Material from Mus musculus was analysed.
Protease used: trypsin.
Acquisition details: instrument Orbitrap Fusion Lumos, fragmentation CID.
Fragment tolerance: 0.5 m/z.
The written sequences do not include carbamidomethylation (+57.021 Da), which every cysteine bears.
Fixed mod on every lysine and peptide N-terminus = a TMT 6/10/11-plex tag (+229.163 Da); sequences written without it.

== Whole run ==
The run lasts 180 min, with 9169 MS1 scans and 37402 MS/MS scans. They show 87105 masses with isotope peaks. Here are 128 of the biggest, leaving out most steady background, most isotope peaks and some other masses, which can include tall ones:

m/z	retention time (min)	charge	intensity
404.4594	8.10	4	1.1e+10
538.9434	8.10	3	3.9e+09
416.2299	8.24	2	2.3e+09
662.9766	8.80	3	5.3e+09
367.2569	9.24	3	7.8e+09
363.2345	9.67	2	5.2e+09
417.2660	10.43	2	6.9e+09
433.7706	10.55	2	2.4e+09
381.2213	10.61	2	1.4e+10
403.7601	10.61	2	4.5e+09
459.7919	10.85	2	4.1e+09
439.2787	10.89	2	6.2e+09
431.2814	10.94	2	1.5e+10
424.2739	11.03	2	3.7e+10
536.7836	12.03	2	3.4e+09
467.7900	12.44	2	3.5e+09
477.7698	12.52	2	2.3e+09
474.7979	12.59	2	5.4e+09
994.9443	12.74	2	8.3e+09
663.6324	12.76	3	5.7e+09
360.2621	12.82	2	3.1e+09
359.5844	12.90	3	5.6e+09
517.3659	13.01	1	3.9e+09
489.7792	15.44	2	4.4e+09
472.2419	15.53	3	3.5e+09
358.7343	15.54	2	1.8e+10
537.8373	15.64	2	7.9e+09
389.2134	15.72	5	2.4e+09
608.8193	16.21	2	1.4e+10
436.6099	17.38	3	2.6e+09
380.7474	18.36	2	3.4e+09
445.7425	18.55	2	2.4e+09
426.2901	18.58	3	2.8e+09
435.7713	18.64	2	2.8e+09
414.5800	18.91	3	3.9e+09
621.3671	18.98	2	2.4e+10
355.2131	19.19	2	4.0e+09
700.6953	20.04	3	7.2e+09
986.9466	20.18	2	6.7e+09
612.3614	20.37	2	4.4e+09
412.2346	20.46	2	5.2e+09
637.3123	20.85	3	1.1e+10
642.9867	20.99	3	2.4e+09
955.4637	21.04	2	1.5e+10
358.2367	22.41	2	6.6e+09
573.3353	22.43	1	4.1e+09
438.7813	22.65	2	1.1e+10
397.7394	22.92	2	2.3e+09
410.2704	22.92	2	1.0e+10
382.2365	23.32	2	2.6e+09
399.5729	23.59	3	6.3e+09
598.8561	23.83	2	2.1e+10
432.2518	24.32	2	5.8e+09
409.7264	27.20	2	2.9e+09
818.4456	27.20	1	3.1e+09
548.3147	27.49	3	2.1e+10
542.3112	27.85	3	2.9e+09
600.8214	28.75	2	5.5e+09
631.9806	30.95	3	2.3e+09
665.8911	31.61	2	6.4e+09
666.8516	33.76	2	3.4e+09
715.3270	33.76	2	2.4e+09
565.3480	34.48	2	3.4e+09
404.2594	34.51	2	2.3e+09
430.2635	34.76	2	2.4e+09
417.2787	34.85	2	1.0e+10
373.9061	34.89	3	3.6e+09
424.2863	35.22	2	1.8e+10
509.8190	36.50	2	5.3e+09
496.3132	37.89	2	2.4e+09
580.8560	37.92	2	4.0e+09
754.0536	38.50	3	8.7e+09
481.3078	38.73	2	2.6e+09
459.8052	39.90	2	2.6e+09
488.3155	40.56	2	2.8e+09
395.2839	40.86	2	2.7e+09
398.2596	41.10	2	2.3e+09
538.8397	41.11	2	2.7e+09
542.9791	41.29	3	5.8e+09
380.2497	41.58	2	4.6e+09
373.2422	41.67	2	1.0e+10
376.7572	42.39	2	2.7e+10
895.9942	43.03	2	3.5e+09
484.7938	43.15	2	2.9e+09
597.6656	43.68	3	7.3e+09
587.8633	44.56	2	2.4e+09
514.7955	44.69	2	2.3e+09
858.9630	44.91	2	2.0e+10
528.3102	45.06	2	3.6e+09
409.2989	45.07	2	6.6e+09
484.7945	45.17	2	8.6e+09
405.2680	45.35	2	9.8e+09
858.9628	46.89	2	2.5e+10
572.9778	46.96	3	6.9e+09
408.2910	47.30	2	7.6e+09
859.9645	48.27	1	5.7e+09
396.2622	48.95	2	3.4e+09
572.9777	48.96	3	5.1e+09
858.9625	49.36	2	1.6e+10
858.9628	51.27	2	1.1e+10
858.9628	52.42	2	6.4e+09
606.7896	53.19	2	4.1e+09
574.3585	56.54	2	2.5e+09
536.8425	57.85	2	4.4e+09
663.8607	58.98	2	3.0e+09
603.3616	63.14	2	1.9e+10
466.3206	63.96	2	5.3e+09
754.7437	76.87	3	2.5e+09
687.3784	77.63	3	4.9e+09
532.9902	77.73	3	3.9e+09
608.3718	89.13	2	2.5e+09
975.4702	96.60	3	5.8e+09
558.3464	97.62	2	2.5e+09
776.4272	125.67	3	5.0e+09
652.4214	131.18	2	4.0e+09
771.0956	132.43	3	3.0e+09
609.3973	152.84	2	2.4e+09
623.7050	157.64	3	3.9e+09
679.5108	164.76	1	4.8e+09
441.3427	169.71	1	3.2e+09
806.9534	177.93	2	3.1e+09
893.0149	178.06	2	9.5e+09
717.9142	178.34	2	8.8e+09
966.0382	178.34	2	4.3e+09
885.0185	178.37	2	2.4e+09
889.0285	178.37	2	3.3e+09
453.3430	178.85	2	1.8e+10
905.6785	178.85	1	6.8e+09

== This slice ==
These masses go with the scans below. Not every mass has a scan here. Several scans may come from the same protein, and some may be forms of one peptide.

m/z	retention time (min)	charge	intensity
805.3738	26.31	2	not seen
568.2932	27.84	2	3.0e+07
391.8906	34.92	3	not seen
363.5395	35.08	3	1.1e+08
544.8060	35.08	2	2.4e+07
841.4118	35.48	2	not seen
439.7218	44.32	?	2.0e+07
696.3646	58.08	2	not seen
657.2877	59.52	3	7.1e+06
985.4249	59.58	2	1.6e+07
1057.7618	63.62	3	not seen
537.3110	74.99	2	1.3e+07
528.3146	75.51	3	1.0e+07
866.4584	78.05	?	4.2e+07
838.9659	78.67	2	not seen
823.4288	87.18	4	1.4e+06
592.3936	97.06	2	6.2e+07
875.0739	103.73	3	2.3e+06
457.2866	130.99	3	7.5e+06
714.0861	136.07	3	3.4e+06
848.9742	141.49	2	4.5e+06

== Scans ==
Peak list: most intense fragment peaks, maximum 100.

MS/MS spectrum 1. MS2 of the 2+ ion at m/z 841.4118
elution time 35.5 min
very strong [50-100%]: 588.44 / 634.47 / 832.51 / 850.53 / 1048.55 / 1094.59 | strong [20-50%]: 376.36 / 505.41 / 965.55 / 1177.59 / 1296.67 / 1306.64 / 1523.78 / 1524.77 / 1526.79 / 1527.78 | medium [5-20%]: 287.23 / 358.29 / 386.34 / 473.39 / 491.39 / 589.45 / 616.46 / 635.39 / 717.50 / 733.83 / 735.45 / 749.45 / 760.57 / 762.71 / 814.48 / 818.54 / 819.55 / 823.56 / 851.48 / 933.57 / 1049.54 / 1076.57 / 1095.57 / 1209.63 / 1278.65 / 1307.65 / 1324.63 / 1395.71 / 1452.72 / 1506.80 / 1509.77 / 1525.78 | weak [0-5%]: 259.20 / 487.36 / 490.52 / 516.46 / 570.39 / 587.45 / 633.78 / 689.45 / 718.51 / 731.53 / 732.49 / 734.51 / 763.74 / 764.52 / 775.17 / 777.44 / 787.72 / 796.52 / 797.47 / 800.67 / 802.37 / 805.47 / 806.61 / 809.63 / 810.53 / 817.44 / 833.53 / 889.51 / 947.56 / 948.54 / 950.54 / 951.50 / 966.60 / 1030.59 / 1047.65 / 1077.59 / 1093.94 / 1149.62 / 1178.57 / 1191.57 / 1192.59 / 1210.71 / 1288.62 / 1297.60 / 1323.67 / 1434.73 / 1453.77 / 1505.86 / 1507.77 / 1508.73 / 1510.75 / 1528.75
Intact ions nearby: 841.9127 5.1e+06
Plausible peptides:
1. GVSDEDTDEEK (0.99)
From: Rab GTPase-activating protein 1 (Rabgap1, A2AWA9)
Ion assignments:
1048.55,b8
634.47,y3
588.44,b4
1094.59,y7
850.53,y5
1306.64,b10
1296.67,y9
376.36,y1
505.41,y2
1177.59,b9
965.55,y6
717.50,b5
1076.57,y7-H2O
386.34,b2
1049.54,b8 isotope
616.46,y3-H2O
358.29,a2 or y1-H2O
635.39,y3 isotope
1209.63,y8
749.45,y4
1095.57,y7 isotope
287.23,b1
473.39,b3
851.48,y5 isotope
1395.71,y10
589.45,b4 isotope
1307.65,b10 isotope
933.57,b7
814.48,b6-H2O
1030.59,b8-H2O
1297.60,y9 isotope
1191.57,y8-H2O
947.56,y6-H2O
1178.57,b9 isotope
487.36,y2-H2O
1149.62,a9
1288.62,b10-H2O
732.49,y4-NH3
966.60,y6 isotope
1210.71,y8 isotope
570.39,b4-H2O
718.51,b5 isotope

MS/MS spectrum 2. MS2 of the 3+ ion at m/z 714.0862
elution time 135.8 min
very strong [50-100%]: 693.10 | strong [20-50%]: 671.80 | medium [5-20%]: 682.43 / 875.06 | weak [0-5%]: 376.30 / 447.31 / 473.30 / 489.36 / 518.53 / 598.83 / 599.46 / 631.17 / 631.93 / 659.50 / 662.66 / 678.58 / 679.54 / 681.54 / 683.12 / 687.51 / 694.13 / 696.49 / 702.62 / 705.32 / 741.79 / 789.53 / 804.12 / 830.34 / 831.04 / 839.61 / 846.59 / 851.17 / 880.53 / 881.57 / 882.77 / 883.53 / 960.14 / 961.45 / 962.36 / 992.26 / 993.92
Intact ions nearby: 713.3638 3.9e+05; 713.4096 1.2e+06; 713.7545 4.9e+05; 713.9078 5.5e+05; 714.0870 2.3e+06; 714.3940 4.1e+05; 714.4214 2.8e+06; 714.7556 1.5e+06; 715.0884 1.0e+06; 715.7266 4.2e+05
Plausible peptides:
1. M(+15.99)VSGFIPM(+15.99)KPSVK (0.90)
From: Pregnancy zone protein (Pzp, Q61838)
Ion assignments:
631.17,y7(2+)
376.30,y1
687.51,y8(2+)
659.50,y4
741.79,b9(2+)

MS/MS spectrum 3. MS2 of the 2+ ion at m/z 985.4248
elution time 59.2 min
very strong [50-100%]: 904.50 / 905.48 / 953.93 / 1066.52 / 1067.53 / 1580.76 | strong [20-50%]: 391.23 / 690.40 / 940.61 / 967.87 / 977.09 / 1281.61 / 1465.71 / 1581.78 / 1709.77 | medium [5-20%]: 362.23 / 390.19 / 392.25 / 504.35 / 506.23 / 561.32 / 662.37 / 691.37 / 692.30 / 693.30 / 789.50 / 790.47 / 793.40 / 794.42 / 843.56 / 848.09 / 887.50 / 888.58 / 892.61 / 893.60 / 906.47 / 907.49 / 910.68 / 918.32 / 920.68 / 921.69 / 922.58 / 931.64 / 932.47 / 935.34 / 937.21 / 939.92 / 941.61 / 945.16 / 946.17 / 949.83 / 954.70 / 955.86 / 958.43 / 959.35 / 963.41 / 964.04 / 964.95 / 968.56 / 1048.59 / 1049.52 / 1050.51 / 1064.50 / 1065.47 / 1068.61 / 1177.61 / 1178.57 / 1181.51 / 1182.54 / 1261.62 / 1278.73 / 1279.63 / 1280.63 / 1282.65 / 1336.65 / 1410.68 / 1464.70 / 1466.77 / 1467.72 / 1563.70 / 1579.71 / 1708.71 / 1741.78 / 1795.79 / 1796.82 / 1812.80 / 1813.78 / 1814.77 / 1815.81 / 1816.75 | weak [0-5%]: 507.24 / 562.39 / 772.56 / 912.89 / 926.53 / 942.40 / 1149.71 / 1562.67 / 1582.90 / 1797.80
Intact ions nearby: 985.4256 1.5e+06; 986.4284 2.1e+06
Plausible peptides:
1. CNGEVDCITGEDESR (0.99)
From: Complement factor I (Cfi, Q61129)
Ion assignments:
904.50,b6
1066.52,y9
1580.76,y14
690.40,b4
1581.78,y14 isotope
391.23,y3
906.47,y8
789.50,b5
1280.63,y11
1579.71,b12
1049.52,y9-NH3
1177.61,b8
793.40,y7
691.37,b4 isotope
887.50,b6-NH3
1464.70,b11
1181.51,y10
1064.50,b7
506.23,y4
907.49,y8 isotope
390.19,b1
1050.51,y9-NH3 isotope
888.58,b6-NH3 isotope
1563.70,y14-NH3
1261.62,b9-NH3
1708.71,b13
1278.73,b9
504.35,b2
392.25,y3 isotope
1795.79,b14
1048.59,y9-H2O
362.23,a1
561.32,b3
662.37,a4
772.56,b5-NH3
507.24,y4 isotope

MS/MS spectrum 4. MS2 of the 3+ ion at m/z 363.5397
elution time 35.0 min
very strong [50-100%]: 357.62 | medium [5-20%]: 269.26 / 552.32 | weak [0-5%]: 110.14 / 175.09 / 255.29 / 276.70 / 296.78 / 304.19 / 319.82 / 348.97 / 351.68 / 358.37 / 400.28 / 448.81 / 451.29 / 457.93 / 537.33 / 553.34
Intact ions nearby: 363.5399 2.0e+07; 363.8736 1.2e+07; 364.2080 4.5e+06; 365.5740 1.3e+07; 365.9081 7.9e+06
Plausible peptides:
1. GLHTFER (0.99)
From: Agrin (Agrn, A2ASQ1)
Ion assignments:
357.62,prec-H2O(3+)
269.26,b3(2+)
552.32,y4
400.28,b2
451.29,y3
319.82,b4(2+)
553.34,y4 isotope

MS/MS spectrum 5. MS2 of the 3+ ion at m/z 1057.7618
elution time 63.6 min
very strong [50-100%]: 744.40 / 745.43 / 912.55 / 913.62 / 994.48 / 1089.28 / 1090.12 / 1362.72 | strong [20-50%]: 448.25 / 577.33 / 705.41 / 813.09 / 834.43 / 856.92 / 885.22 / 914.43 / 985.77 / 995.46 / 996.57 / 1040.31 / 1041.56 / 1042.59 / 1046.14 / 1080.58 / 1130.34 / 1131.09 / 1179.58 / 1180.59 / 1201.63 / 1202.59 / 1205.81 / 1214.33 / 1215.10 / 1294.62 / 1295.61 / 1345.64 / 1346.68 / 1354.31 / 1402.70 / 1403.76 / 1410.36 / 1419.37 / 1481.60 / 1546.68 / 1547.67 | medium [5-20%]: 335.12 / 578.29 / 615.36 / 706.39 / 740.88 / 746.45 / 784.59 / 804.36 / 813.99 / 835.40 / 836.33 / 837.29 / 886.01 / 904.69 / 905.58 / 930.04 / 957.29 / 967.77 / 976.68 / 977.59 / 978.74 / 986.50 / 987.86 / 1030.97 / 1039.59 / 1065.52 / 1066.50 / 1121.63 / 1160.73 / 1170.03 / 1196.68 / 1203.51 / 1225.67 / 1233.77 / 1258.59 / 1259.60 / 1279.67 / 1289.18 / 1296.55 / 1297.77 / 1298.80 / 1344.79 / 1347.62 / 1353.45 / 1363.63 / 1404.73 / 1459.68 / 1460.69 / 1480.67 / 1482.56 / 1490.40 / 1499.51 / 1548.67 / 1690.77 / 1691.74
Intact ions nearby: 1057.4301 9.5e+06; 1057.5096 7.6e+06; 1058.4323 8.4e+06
Plausible peptides:
1. AGPCEPAECGSGGSGSGEDN(+0.98)ACEQELCR (0.50)
2. AGPCEPAECGSGGSGSGEDNACEQELCR as its M+1 isotope (0.35)
3. AGPCEPAECGSGGSGSGEDNACEQ(+0.98)ELCR (0.05)
From: Agrin (Agrn, A2ASQ1)
Ion assignments (best match):
744.40,b5
1089.28,b21(2+)
1362.72,b25(2+)
994.48,y7
913.62,y17(2+)
745.43,b5 isotope
912.55,b7
995.46,y7 isotope
1041.56,b8
1345.64,b11
834.43,y6
1346.68,b11 isotope
1214.33,y23(2+)
985.77,y19(2+)
885.22,y16(2+)
856.92,y15(2+)
705.41,y5
813.09,y14(2+)
1419.37,b26(2+)
448.25,y3
1201.63,b9
577.33,y4
1080.58,b21-H2O(2+)
1481.60,y12
1042.59,b8 isotope
1202.59,b9 isotope
1402.70,b12
1403.76,b12 isotope
1546.68,b14
835.40,y6 isotope
335.12,y2
1482.56,y12 isotope
1258.59,b10
615.36,b4
1065.52,y8
930.04,b18-H2O(2+)
1459.68,b13
1690.77,b16
706.39,y5 isotope
1160.73,b22-H2O(2+)
578.29,y4 isotope
1289.18,b24-H2O(2+)

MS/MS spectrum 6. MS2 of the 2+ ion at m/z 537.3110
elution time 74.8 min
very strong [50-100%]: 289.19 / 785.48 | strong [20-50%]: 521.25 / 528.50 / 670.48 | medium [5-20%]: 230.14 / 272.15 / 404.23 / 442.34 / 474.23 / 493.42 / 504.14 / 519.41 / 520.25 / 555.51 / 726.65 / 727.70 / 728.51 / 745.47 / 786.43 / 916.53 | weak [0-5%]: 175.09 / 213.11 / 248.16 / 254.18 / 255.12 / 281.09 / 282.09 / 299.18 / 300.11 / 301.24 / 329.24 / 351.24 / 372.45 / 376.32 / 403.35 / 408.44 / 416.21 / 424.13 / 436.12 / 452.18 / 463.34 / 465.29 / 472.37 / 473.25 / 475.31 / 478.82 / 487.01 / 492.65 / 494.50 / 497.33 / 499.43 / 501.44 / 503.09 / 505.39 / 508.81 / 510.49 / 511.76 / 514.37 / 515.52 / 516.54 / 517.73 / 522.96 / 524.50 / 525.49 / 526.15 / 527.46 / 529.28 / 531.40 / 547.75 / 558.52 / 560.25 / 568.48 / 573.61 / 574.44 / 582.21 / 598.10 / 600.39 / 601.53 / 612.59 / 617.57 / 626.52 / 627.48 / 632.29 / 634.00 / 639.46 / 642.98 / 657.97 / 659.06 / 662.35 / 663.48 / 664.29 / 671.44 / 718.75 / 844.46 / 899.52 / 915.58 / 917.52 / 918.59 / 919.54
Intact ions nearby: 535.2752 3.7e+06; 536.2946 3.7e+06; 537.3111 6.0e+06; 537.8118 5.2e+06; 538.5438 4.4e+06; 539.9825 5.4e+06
Plausible peptides:
1. VILDGGDR (0.98)
From: Inter-alpha-trypsin inhibitor heavy chain H5 (Itih5, Q8BJD1)
Ion assignments:
670.48,b4
528.50,prec-H2O(2+)
272.15,y2-H2O
404.23,y4
519.41,y5
745.47,y7
555.51,b3
442.34,b2
899.52,b7
671.44,b4 isotope
175.09,y1
632.29,y6

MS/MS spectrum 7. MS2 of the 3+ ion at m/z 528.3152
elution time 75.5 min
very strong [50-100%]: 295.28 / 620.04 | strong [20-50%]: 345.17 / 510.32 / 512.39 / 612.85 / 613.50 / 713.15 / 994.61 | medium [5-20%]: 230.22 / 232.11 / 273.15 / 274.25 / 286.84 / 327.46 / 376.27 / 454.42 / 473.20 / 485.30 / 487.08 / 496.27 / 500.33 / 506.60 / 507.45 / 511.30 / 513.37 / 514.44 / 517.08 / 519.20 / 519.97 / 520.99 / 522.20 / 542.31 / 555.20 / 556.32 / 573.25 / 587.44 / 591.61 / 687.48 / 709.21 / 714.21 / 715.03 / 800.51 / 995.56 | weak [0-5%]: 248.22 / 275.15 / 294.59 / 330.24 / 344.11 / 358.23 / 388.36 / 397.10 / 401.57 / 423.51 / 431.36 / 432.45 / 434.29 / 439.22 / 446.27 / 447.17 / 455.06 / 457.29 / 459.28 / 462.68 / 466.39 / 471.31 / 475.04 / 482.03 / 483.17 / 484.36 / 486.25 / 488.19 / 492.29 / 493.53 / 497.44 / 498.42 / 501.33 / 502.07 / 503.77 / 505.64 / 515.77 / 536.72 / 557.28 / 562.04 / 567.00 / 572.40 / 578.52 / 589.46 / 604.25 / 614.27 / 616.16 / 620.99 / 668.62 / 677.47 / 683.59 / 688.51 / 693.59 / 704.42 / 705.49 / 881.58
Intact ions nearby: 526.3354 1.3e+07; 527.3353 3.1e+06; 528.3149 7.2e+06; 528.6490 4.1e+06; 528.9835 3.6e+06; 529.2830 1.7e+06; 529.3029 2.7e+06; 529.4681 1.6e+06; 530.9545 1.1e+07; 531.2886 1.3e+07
Plausible peptides:
1. DPNPIIDGRK (0.95)
From: RNA-binding protein 38 (Rbm38, Q62176) (or a close relative)
Ion assignments:
620.04,y9(2+)
295.28,y3(2+)
994.61,b7
345.17,b1
376.27,y1
556.32,b3
514.44,y7(2+) or y2-H2O
995.56,b7 isotope
589.46,y3
557.28,b3 isotope
704.42,y4

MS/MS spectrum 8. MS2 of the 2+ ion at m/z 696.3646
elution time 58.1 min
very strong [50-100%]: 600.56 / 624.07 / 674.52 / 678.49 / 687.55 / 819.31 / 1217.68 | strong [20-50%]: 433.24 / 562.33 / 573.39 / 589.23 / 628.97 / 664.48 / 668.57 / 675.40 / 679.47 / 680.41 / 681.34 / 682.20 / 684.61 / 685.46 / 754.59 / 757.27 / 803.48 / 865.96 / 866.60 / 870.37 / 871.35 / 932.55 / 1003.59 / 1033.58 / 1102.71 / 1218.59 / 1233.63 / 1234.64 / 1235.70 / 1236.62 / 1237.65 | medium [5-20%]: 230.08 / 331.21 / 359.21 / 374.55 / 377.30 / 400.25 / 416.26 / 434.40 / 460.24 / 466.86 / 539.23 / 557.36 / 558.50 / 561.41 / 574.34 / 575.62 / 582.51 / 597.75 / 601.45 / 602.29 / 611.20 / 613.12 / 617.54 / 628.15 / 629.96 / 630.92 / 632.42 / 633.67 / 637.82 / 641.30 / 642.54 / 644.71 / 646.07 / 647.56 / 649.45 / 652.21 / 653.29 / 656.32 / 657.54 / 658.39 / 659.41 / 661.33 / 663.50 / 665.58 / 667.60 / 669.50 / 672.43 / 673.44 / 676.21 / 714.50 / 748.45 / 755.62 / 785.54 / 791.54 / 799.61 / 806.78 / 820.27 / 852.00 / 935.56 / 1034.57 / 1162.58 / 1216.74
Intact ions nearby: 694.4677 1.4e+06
Plausible peptides:
1. ETETELAVDR (0.99)
From: Coordinator of PRMT5 and differentiation stimulator (Coprs, Q9CQ13)
Ion assignments:
819.31,b5
1217.68,b9
687.55,prec-H2O(2+)
573.39,y5
932.55,y8
1033.58,y9
589.23,b3
1003.59,b7
1218.59,b9 isotope
803.48,y7
1102.71,b8
359.21,b1
466.86,y8(2+)
672.43,b4-H2O
331.21,a1
820.27,b5 isotope
561.41,a3
460.24,y4 or b2
574.34,y5 isotope
1034.57,y9 isotope

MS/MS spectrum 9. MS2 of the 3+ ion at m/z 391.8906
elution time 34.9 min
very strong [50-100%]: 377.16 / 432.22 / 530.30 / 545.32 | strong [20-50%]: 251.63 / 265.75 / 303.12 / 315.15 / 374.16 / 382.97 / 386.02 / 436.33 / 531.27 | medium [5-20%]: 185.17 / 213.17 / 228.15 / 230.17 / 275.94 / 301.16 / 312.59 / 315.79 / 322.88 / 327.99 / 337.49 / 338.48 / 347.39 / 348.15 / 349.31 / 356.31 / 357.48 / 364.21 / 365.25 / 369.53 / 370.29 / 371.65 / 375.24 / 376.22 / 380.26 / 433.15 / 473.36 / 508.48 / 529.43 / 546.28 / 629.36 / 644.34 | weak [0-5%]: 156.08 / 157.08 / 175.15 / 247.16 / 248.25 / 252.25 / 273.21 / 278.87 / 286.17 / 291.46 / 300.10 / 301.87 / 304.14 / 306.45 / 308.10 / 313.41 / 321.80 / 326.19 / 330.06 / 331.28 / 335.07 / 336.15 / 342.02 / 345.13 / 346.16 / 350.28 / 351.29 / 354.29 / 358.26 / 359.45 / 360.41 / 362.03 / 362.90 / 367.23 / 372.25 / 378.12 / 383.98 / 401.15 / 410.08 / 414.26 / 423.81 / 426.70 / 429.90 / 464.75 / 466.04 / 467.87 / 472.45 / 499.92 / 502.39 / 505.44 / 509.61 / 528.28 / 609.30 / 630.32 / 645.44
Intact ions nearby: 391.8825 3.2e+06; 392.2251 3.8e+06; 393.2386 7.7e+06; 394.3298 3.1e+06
Plausible peptides:
1. YHVLEQR (0.95)
From: Asparaginyl-tRNA synthetase (Nars2, Q8BGV0)
Ion assignments:
530.30,b2
545.32,y4
432.22,y3
265.75,b2(2+)
315.15,b3(2+)
303.12,y2
436.33,b5(2+)
531.27,b2 isotope
386.02,prec-H2O(3+)
546.28,y4 isotope
322.88,y5(2+)
371.65,b4(2+)
644.34,y5
629.36,b3
433.15,y3 isotope
630.32,b3 isotope
175.15,y1
645.44,y5 isotope

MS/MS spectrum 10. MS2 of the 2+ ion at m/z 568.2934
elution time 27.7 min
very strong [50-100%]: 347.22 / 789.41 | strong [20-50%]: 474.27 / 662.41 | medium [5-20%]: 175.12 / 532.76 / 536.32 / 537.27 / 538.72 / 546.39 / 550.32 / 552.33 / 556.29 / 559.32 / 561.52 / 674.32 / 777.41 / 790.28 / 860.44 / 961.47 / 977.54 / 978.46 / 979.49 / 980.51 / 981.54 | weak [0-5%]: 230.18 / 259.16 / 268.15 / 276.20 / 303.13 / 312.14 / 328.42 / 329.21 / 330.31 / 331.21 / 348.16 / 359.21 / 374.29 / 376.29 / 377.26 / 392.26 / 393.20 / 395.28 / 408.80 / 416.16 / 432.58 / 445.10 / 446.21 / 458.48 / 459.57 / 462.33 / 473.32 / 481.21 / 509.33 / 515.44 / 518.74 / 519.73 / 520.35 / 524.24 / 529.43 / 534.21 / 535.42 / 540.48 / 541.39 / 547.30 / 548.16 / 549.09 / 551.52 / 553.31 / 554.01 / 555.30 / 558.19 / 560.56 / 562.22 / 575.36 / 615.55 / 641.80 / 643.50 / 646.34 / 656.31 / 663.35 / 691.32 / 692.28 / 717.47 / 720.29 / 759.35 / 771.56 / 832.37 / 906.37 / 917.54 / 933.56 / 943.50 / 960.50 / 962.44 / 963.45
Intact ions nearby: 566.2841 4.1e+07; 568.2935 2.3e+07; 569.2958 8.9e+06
Plausible peptides:
1. EDSLDATR (0.99)
From: Phospholipid-transporting ATPase IB (Atp8a2, P98200)
Ion assignments:
789.41,b5
347.22,y3
474.27,b2
662.41,y6
559.32,prec-H2O(2+)
860.44,b6
961.47,b7
777.41,y7
790.28,b5 isotope
175.12,y1
674.32,b4
359.21,b1
943.50,b7-H2O
329.21,y3-H2O
331.21,a1
646.34,a4
259.16,y2-NH3
656.31,b4-H2O
663.35,y6 isotope
962.44,b7 isotope

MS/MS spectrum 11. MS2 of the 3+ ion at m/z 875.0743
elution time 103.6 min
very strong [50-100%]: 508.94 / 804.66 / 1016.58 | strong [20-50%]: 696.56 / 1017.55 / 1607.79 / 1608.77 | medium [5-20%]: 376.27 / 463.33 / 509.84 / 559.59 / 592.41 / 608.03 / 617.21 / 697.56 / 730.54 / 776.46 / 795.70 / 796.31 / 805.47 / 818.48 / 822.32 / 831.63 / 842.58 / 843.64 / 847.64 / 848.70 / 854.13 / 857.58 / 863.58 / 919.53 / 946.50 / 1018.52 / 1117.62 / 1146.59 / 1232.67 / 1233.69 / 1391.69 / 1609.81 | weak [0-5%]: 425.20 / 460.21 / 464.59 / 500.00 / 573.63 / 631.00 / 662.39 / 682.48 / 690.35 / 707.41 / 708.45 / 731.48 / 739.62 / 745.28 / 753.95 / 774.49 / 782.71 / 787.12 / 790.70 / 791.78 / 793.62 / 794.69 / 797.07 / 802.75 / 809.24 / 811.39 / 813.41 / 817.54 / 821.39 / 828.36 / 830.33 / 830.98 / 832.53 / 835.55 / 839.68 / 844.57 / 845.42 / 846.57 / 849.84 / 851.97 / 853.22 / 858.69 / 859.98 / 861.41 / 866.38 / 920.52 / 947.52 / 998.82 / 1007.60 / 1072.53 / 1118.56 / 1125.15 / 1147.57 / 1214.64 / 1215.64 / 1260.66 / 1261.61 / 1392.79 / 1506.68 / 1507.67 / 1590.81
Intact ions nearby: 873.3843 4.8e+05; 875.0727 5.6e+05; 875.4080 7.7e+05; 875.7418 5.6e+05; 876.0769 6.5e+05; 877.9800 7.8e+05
Plausible peptides:
1. GNSELSEAENMDTPPDDESK (0.99)
From: Interleukin enhancer-binding factor 3 (Ilf3, Q9Z1X4)
Ion assignments:
508.94,y7(2+)
804.66,b13(2+)
1016.58,y7
1607.79,b13
696.56,b11(2+)
1608.77,b13 isotope
919.53,y6
559.59,y8(2+)
730.54,b5 or y11-H2O(2+)
1146.59,b9
1232.67,y9
463.33,y2
592.41,y3
1233.69,y9 isotope
1117.62,y8
1391.69,b11
946.50,b7
376.27,y1
1147.57,b9 isotope
1260.66,b10
1214.64,y9-H2O
707.41,y4
920.52,y6 isotope
1118.56,y8 isotope
1506.68,b12
817.54,b6
1261.61,b10 isotope
1392.79,b11 isotope
708.45,y4 isotope
682.48,y10(2+)

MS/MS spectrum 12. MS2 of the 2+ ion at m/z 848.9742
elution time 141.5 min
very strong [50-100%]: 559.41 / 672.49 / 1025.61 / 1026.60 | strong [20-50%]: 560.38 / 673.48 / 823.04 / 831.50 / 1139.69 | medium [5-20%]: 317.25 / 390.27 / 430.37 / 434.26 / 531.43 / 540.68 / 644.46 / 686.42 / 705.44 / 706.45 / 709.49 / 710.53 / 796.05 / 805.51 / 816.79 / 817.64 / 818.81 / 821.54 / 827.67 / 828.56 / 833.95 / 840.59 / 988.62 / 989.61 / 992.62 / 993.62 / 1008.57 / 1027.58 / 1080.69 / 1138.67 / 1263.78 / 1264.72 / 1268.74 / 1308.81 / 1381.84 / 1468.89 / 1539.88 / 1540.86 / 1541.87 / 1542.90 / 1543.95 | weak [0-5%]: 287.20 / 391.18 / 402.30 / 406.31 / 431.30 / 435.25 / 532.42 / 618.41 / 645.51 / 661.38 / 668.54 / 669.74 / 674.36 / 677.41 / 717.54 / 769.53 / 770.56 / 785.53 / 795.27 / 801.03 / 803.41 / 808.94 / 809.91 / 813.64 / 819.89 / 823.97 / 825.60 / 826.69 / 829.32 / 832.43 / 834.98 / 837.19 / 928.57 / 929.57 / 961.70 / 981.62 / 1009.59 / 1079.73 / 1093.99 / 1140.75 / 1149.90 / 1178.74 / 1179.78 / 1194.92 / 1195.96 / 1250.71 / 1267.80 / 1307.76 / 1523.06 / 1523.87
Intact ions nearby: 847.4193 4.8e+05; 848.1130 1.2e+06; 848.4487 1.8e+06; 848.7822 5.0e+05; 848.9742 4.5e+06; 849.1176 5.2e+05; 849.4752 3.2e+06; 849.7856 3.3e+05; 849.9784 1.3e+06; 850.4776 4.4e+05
Plausible peptides:
1. SLELPPNVVEGSAR (0.99)
From: Pregnancy zone protein (Pzp, Q61838)
Ion assignments:
559.41,b3
1025.61,y10
672.49,b4
560.38,b3 isotope
831.50,y8
1138.67,y11
390.27,y4
430.37,b2
1008.57,y10-NH3
531.43,a3
317.25,b1
644.46,a4
928.57,y9
1009.59,y10-NH3 isotope
717.54,y7
832.43,y8 isotope
1267.80,y12
1079.73,b8
618.41,y6
1307.76,b10
1178.74,b9
402.30,a2
769.53,b5
1250.71,y12-NH3

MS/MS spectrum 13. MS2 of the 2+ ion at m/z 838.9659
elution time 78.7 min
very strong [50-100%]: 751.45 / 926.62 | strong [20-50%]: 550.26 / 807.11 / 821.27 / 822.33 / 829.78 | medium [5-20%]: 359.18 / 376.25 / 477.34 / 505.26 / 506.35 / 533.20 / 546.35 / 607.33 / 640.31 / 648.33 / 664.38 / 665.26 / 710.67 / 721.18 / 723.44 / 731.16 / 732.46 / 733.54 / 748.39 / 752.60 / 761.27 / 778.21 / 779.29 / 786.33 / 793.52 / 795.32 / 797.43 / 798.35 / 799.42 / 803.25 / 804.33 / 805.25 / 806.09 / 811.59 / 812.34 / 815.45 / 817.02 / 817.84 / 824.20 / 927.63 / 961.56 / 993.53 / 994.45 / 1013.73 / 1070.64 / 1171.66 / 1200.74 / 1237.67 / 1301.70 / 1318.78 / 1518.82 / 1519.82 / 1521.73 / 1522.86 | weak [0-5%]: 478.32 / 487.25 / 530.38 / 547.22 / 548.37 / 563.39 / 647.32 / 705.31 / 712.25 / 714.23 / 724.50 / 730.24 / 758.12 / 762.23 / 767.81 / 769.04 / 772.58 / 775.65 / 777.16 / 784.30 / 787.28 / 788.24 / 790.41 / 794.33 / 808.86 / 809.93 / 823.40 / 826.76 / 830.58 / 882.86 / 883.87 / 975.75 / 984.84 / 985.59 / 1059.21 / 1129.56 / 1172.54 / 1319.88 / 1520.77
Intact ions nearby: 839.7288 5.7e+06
Plausible peptides:
1. EFTGSPPPSATK (0.99)
From: TBC1 domain family member 5 (Tbc1d5, Q80XQ2)
Ion assignments:
926.62,y7
751.45,b5
732.46,y5
723.44,a5
1070.64,y9
927.63,y7 isotope
664.38,b4
752.60,b5 isotope
1318.78,y11
607.33,b3
811.59,y6-H2O
1171.66,y10
506.35,b2
359.18,b1
665.26,b4 isotope
477.34,y2
376.25,y1
1200.74,b10
1319.88,y11 isotope
530.38,y3-H2O
1129.56,b9
548.37,y3
1172.54,y10 isotope

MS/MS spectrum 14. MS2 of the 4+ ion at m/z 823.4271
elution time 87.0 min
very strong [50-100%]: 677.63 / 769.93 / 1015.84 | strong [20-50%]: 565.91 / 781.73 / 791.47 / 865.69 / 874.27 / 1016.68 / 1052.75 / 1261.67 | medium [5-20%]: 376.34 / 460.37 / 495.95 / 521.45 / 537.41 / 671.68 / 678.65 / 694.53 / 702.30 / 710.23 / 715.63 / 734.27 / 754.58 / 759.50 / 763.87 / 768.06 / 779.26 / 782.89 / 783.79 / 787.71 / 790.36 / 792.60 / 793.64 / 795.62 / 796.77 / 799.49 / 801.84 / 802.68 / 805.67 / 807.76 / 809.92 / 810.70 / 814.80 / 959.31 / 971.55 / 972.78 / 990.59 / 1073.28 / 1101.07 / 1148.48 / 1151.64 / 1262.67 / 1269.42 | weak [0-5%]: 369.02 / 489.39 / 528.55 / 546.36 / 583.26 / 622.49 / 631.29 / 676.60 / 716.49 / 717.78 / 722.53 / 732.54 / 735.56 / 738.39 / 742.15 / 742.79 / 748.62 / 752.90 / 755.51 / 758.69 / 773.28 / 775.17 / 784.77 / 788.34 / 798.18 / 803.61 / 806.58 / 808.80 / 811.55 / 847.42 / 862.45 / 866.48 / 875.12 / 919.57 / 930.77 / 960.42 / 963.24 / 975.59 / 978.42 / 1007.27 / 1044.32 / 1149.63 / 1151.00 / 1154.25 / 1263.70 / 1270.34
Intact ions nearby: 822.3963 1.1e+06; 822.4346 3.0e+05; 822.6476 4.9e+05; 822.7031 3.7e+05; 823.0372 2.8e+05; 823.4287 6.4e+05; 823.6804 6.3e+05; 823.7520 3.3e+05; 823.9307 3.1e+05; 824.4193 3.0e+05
Plausible peptides:
1. GM(+15.99)QGDQGATGLP(+15.99)GIQGPP(+15.99)GRAPTDQHIK (0.65)
2. something unlisted (0.35)
From: Collagen alpha-1(IX) chain (Col9a1, Q8BSQ4), if the peptide is right
Ion assignments:
1015.84,y17(2+)
677.63,y17(3+)
791.47,y21(3+)
781.73,y12(2+)
1261.67,b11
874.27,y14(2+)
865.69,b16(2+) or y14-NH3(2+)
460.37,b7(2+)
1262.67,b11 isotope
809.92,y13(2+)
1101.07,y19(2+)
734.27,b5
1269.42,b24(2+)
1148.48,b10
763.87,b14-H2O(2+)
495.95,b8(2+)
768.06,y20(3+)
376.34,y1
754.58,y4
1149.63,b10 isotope
862.45,b6
489.39,y2

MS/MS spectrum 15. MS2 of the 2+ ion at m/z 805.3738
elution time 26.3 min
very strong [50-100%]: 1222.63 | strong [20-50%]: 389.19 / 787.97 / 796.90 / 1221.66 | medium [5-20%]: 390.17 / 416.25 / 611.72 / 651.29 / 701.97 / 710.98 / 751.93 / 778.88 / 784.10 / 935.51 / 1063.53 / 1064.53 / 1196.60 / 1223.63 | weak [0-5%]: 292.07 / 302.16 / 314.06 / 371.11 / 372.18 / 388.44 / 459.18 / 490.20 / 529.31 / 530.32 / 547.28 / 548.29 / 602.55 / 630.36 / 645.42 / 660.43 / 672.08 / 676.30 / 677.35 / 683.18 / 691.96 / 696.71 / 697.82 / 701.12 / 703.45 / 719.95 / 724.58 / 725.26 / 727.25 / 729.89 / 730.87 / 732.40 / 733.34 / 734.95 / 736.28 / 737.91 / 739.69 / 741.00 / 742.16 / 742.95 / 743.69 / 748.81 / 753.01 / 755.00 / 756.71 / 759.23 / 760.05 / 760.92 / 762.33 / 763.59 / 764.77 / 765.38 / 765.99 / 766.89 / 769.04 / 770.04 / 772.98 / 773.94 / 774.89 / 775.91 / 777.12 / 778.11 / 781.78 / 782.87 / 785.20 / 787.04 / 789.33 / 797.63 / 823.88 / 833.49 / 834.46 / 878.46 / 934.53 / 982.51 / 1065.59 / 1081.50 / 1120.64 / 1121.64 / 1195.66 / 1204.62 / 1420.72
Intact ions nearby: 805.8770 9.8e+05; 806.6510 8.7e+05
Plausible peptides:
1. AASADSTTEGTPTDG (0.99)
From: Core histone macro-H2A.1 (Macroh2a1, Q9QZQ8)
Ion assignments:
389.19,y4
1221.66,b11
390.17,y4 isotope
1063.53,b9
934.53,b8
547.28,y6
676.30,y7
371.11,y4-H2O
529.31,y6-H2O
1120.64,b10
833.49,b7
490.20,y5

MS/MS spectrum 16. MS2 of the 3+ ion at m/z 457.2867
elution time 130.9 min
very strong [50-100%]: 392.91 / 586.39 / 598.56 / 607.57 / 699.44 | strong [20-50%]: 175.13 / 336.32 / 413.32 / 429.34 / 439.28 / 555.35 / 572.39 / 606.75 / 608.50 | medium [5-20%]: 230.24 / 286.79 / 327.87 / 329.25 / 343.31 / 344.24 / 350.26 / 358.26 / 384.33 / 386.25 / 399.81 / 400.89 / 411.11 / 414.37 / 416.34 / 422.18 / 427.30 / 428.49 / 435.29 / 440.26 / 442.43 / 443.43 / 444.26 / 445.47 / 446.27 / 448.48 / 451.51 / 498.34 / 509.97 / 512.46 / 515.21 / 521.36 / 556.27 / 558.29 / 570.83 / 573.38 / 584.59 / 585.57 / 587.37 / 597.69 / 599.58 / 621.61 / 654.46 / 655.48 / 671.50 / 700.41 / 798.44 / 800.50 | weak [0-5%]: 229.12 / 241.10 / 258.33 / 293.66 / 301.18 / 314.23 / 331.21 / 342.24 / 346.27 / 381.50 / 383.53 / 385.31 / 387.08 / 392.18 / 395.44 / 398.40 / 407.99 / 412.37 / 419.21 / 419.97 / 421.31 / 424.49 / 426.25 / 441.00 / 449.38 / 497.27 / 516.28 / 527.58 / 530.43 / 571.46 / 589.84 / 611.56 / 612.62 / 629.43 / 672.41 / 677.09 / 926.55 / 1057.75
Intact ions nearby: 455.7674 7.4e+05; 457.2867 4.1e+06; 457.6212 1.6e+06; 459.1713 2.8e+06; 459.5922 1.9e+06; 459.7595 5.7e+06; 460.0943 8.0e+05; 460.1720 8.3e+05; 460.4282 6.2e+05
Plausible peptides:
1. VQEIVGALRR (0.99)
From: 7-methylguanosine phosphate-specific 5'-nucleotidase (Nt5c3b, Q3UFY7)
Ion assignments:
586.39,b3
598.56,b9(2+)
392.91,y7(2+)
699.44,b4
572.39,y5
555.35,y5-NH3
429.34,a2
336.32,y6(2+)
439.28,b2-H2O
175.13,y1
587.37,b3 isotope
654.46,y6-NH3
329.25,b1
286.79,y5(2+)
448.48,y8-H2O(2+)
521.36,y9(2+)
451.51,prec-H2O(3+)
558.29,a3
671.50,y6
700.41,b4 isotope
556.27,y5-NH3 isotope
512.46,y9-H2O(2+)
573.38,y5 isotope
515.21,y4
428.49,b6(2+)
655.48,y6-NH3 isotope
427.30,y3-NH3
498.34,y4-NH3
399.81,b5(2+)
798.44,b5
926.55,b7
331.21,y2
672.41,y6 isotope
314.23,y2-NH3
516.28,y4 isotope

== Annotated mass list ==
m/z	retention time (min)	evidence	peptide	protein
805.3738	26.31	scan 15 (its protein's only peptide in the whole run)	AASADSTTEGTPTDG	Macroh2a1 (rests on one peptide)
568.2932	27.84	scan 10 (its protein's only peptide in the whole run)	EDSLDATR	Atp8a2 (rests on one peptide)
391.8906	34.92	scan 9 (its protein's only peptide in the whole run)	YHVLEQR	Nars2 (rests on one peptide)
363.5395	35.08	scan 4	GLHTFER	Agrn
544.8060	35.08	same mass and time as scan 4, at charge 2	GLHTFER	Agrn
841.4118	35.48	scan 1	GVSDEDTDEEK	Rabgap1
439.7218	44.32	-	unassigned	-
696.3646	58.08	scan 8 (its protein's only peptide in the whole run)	ETETELAVDR	Coprs (rests on one peptide)
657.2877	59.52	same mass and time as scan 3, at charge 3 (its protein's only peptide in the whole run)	CNGEVDCITGEDESR	Cfi (rests on one peptide)
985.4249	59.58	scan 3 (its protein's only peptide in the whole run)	CNGEVDCITGEDESR	Cfi (rests on one peptide)
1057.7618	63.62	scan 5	AGPCEPAECGSGGSGSGEDN(+0.98)ACEQELCR (uncertain)	Agrn
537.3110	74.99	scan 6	VILDGGDR	Itih5
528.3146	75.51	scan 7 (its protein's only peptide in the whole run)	DPNPIIDGRK	Rbm38 (or a close relative) (rests on one peptide)
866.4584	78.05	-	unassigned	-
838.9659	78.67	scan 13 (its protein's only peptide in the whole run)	EFTGSPPPSATK	Tbc1d5 (rests on one peptide)
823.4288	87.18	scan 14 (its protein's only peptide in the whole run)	GM(+15.99)QGDQGATGLP(+15.99)GIQGPP(+15.99)GRAPTDQHIK (uncertain)	Col9a1, if the peptide is right (rests on one peptide)
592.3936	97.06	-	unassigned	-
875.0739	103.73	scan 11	GNSELSEAENMDTPPDDESK	Ilf3
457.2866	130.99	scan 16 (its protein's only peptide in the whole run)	VQEIVGALRR	Nt5c3b (rests on one peptide)
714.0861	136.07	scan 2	M(+15.99)VSGFIPM(+15.99)KPSVK	Pzp
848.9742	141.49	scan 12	SLELPPNVVEGSAR	Pzp

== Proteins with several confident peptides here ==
- Scans 2 and 12: 2 peptides of Pregnancy zone protein (Pzp, Q61838). These scans cover residues 944-957 and 1404-1416 of its 1495 residues.
- Scans 4 and 5: 2 peptides of Agrin (Agrn, A2ASQ1). These scans cover residues 556-583 and 1532-1538 of its 1950 residues.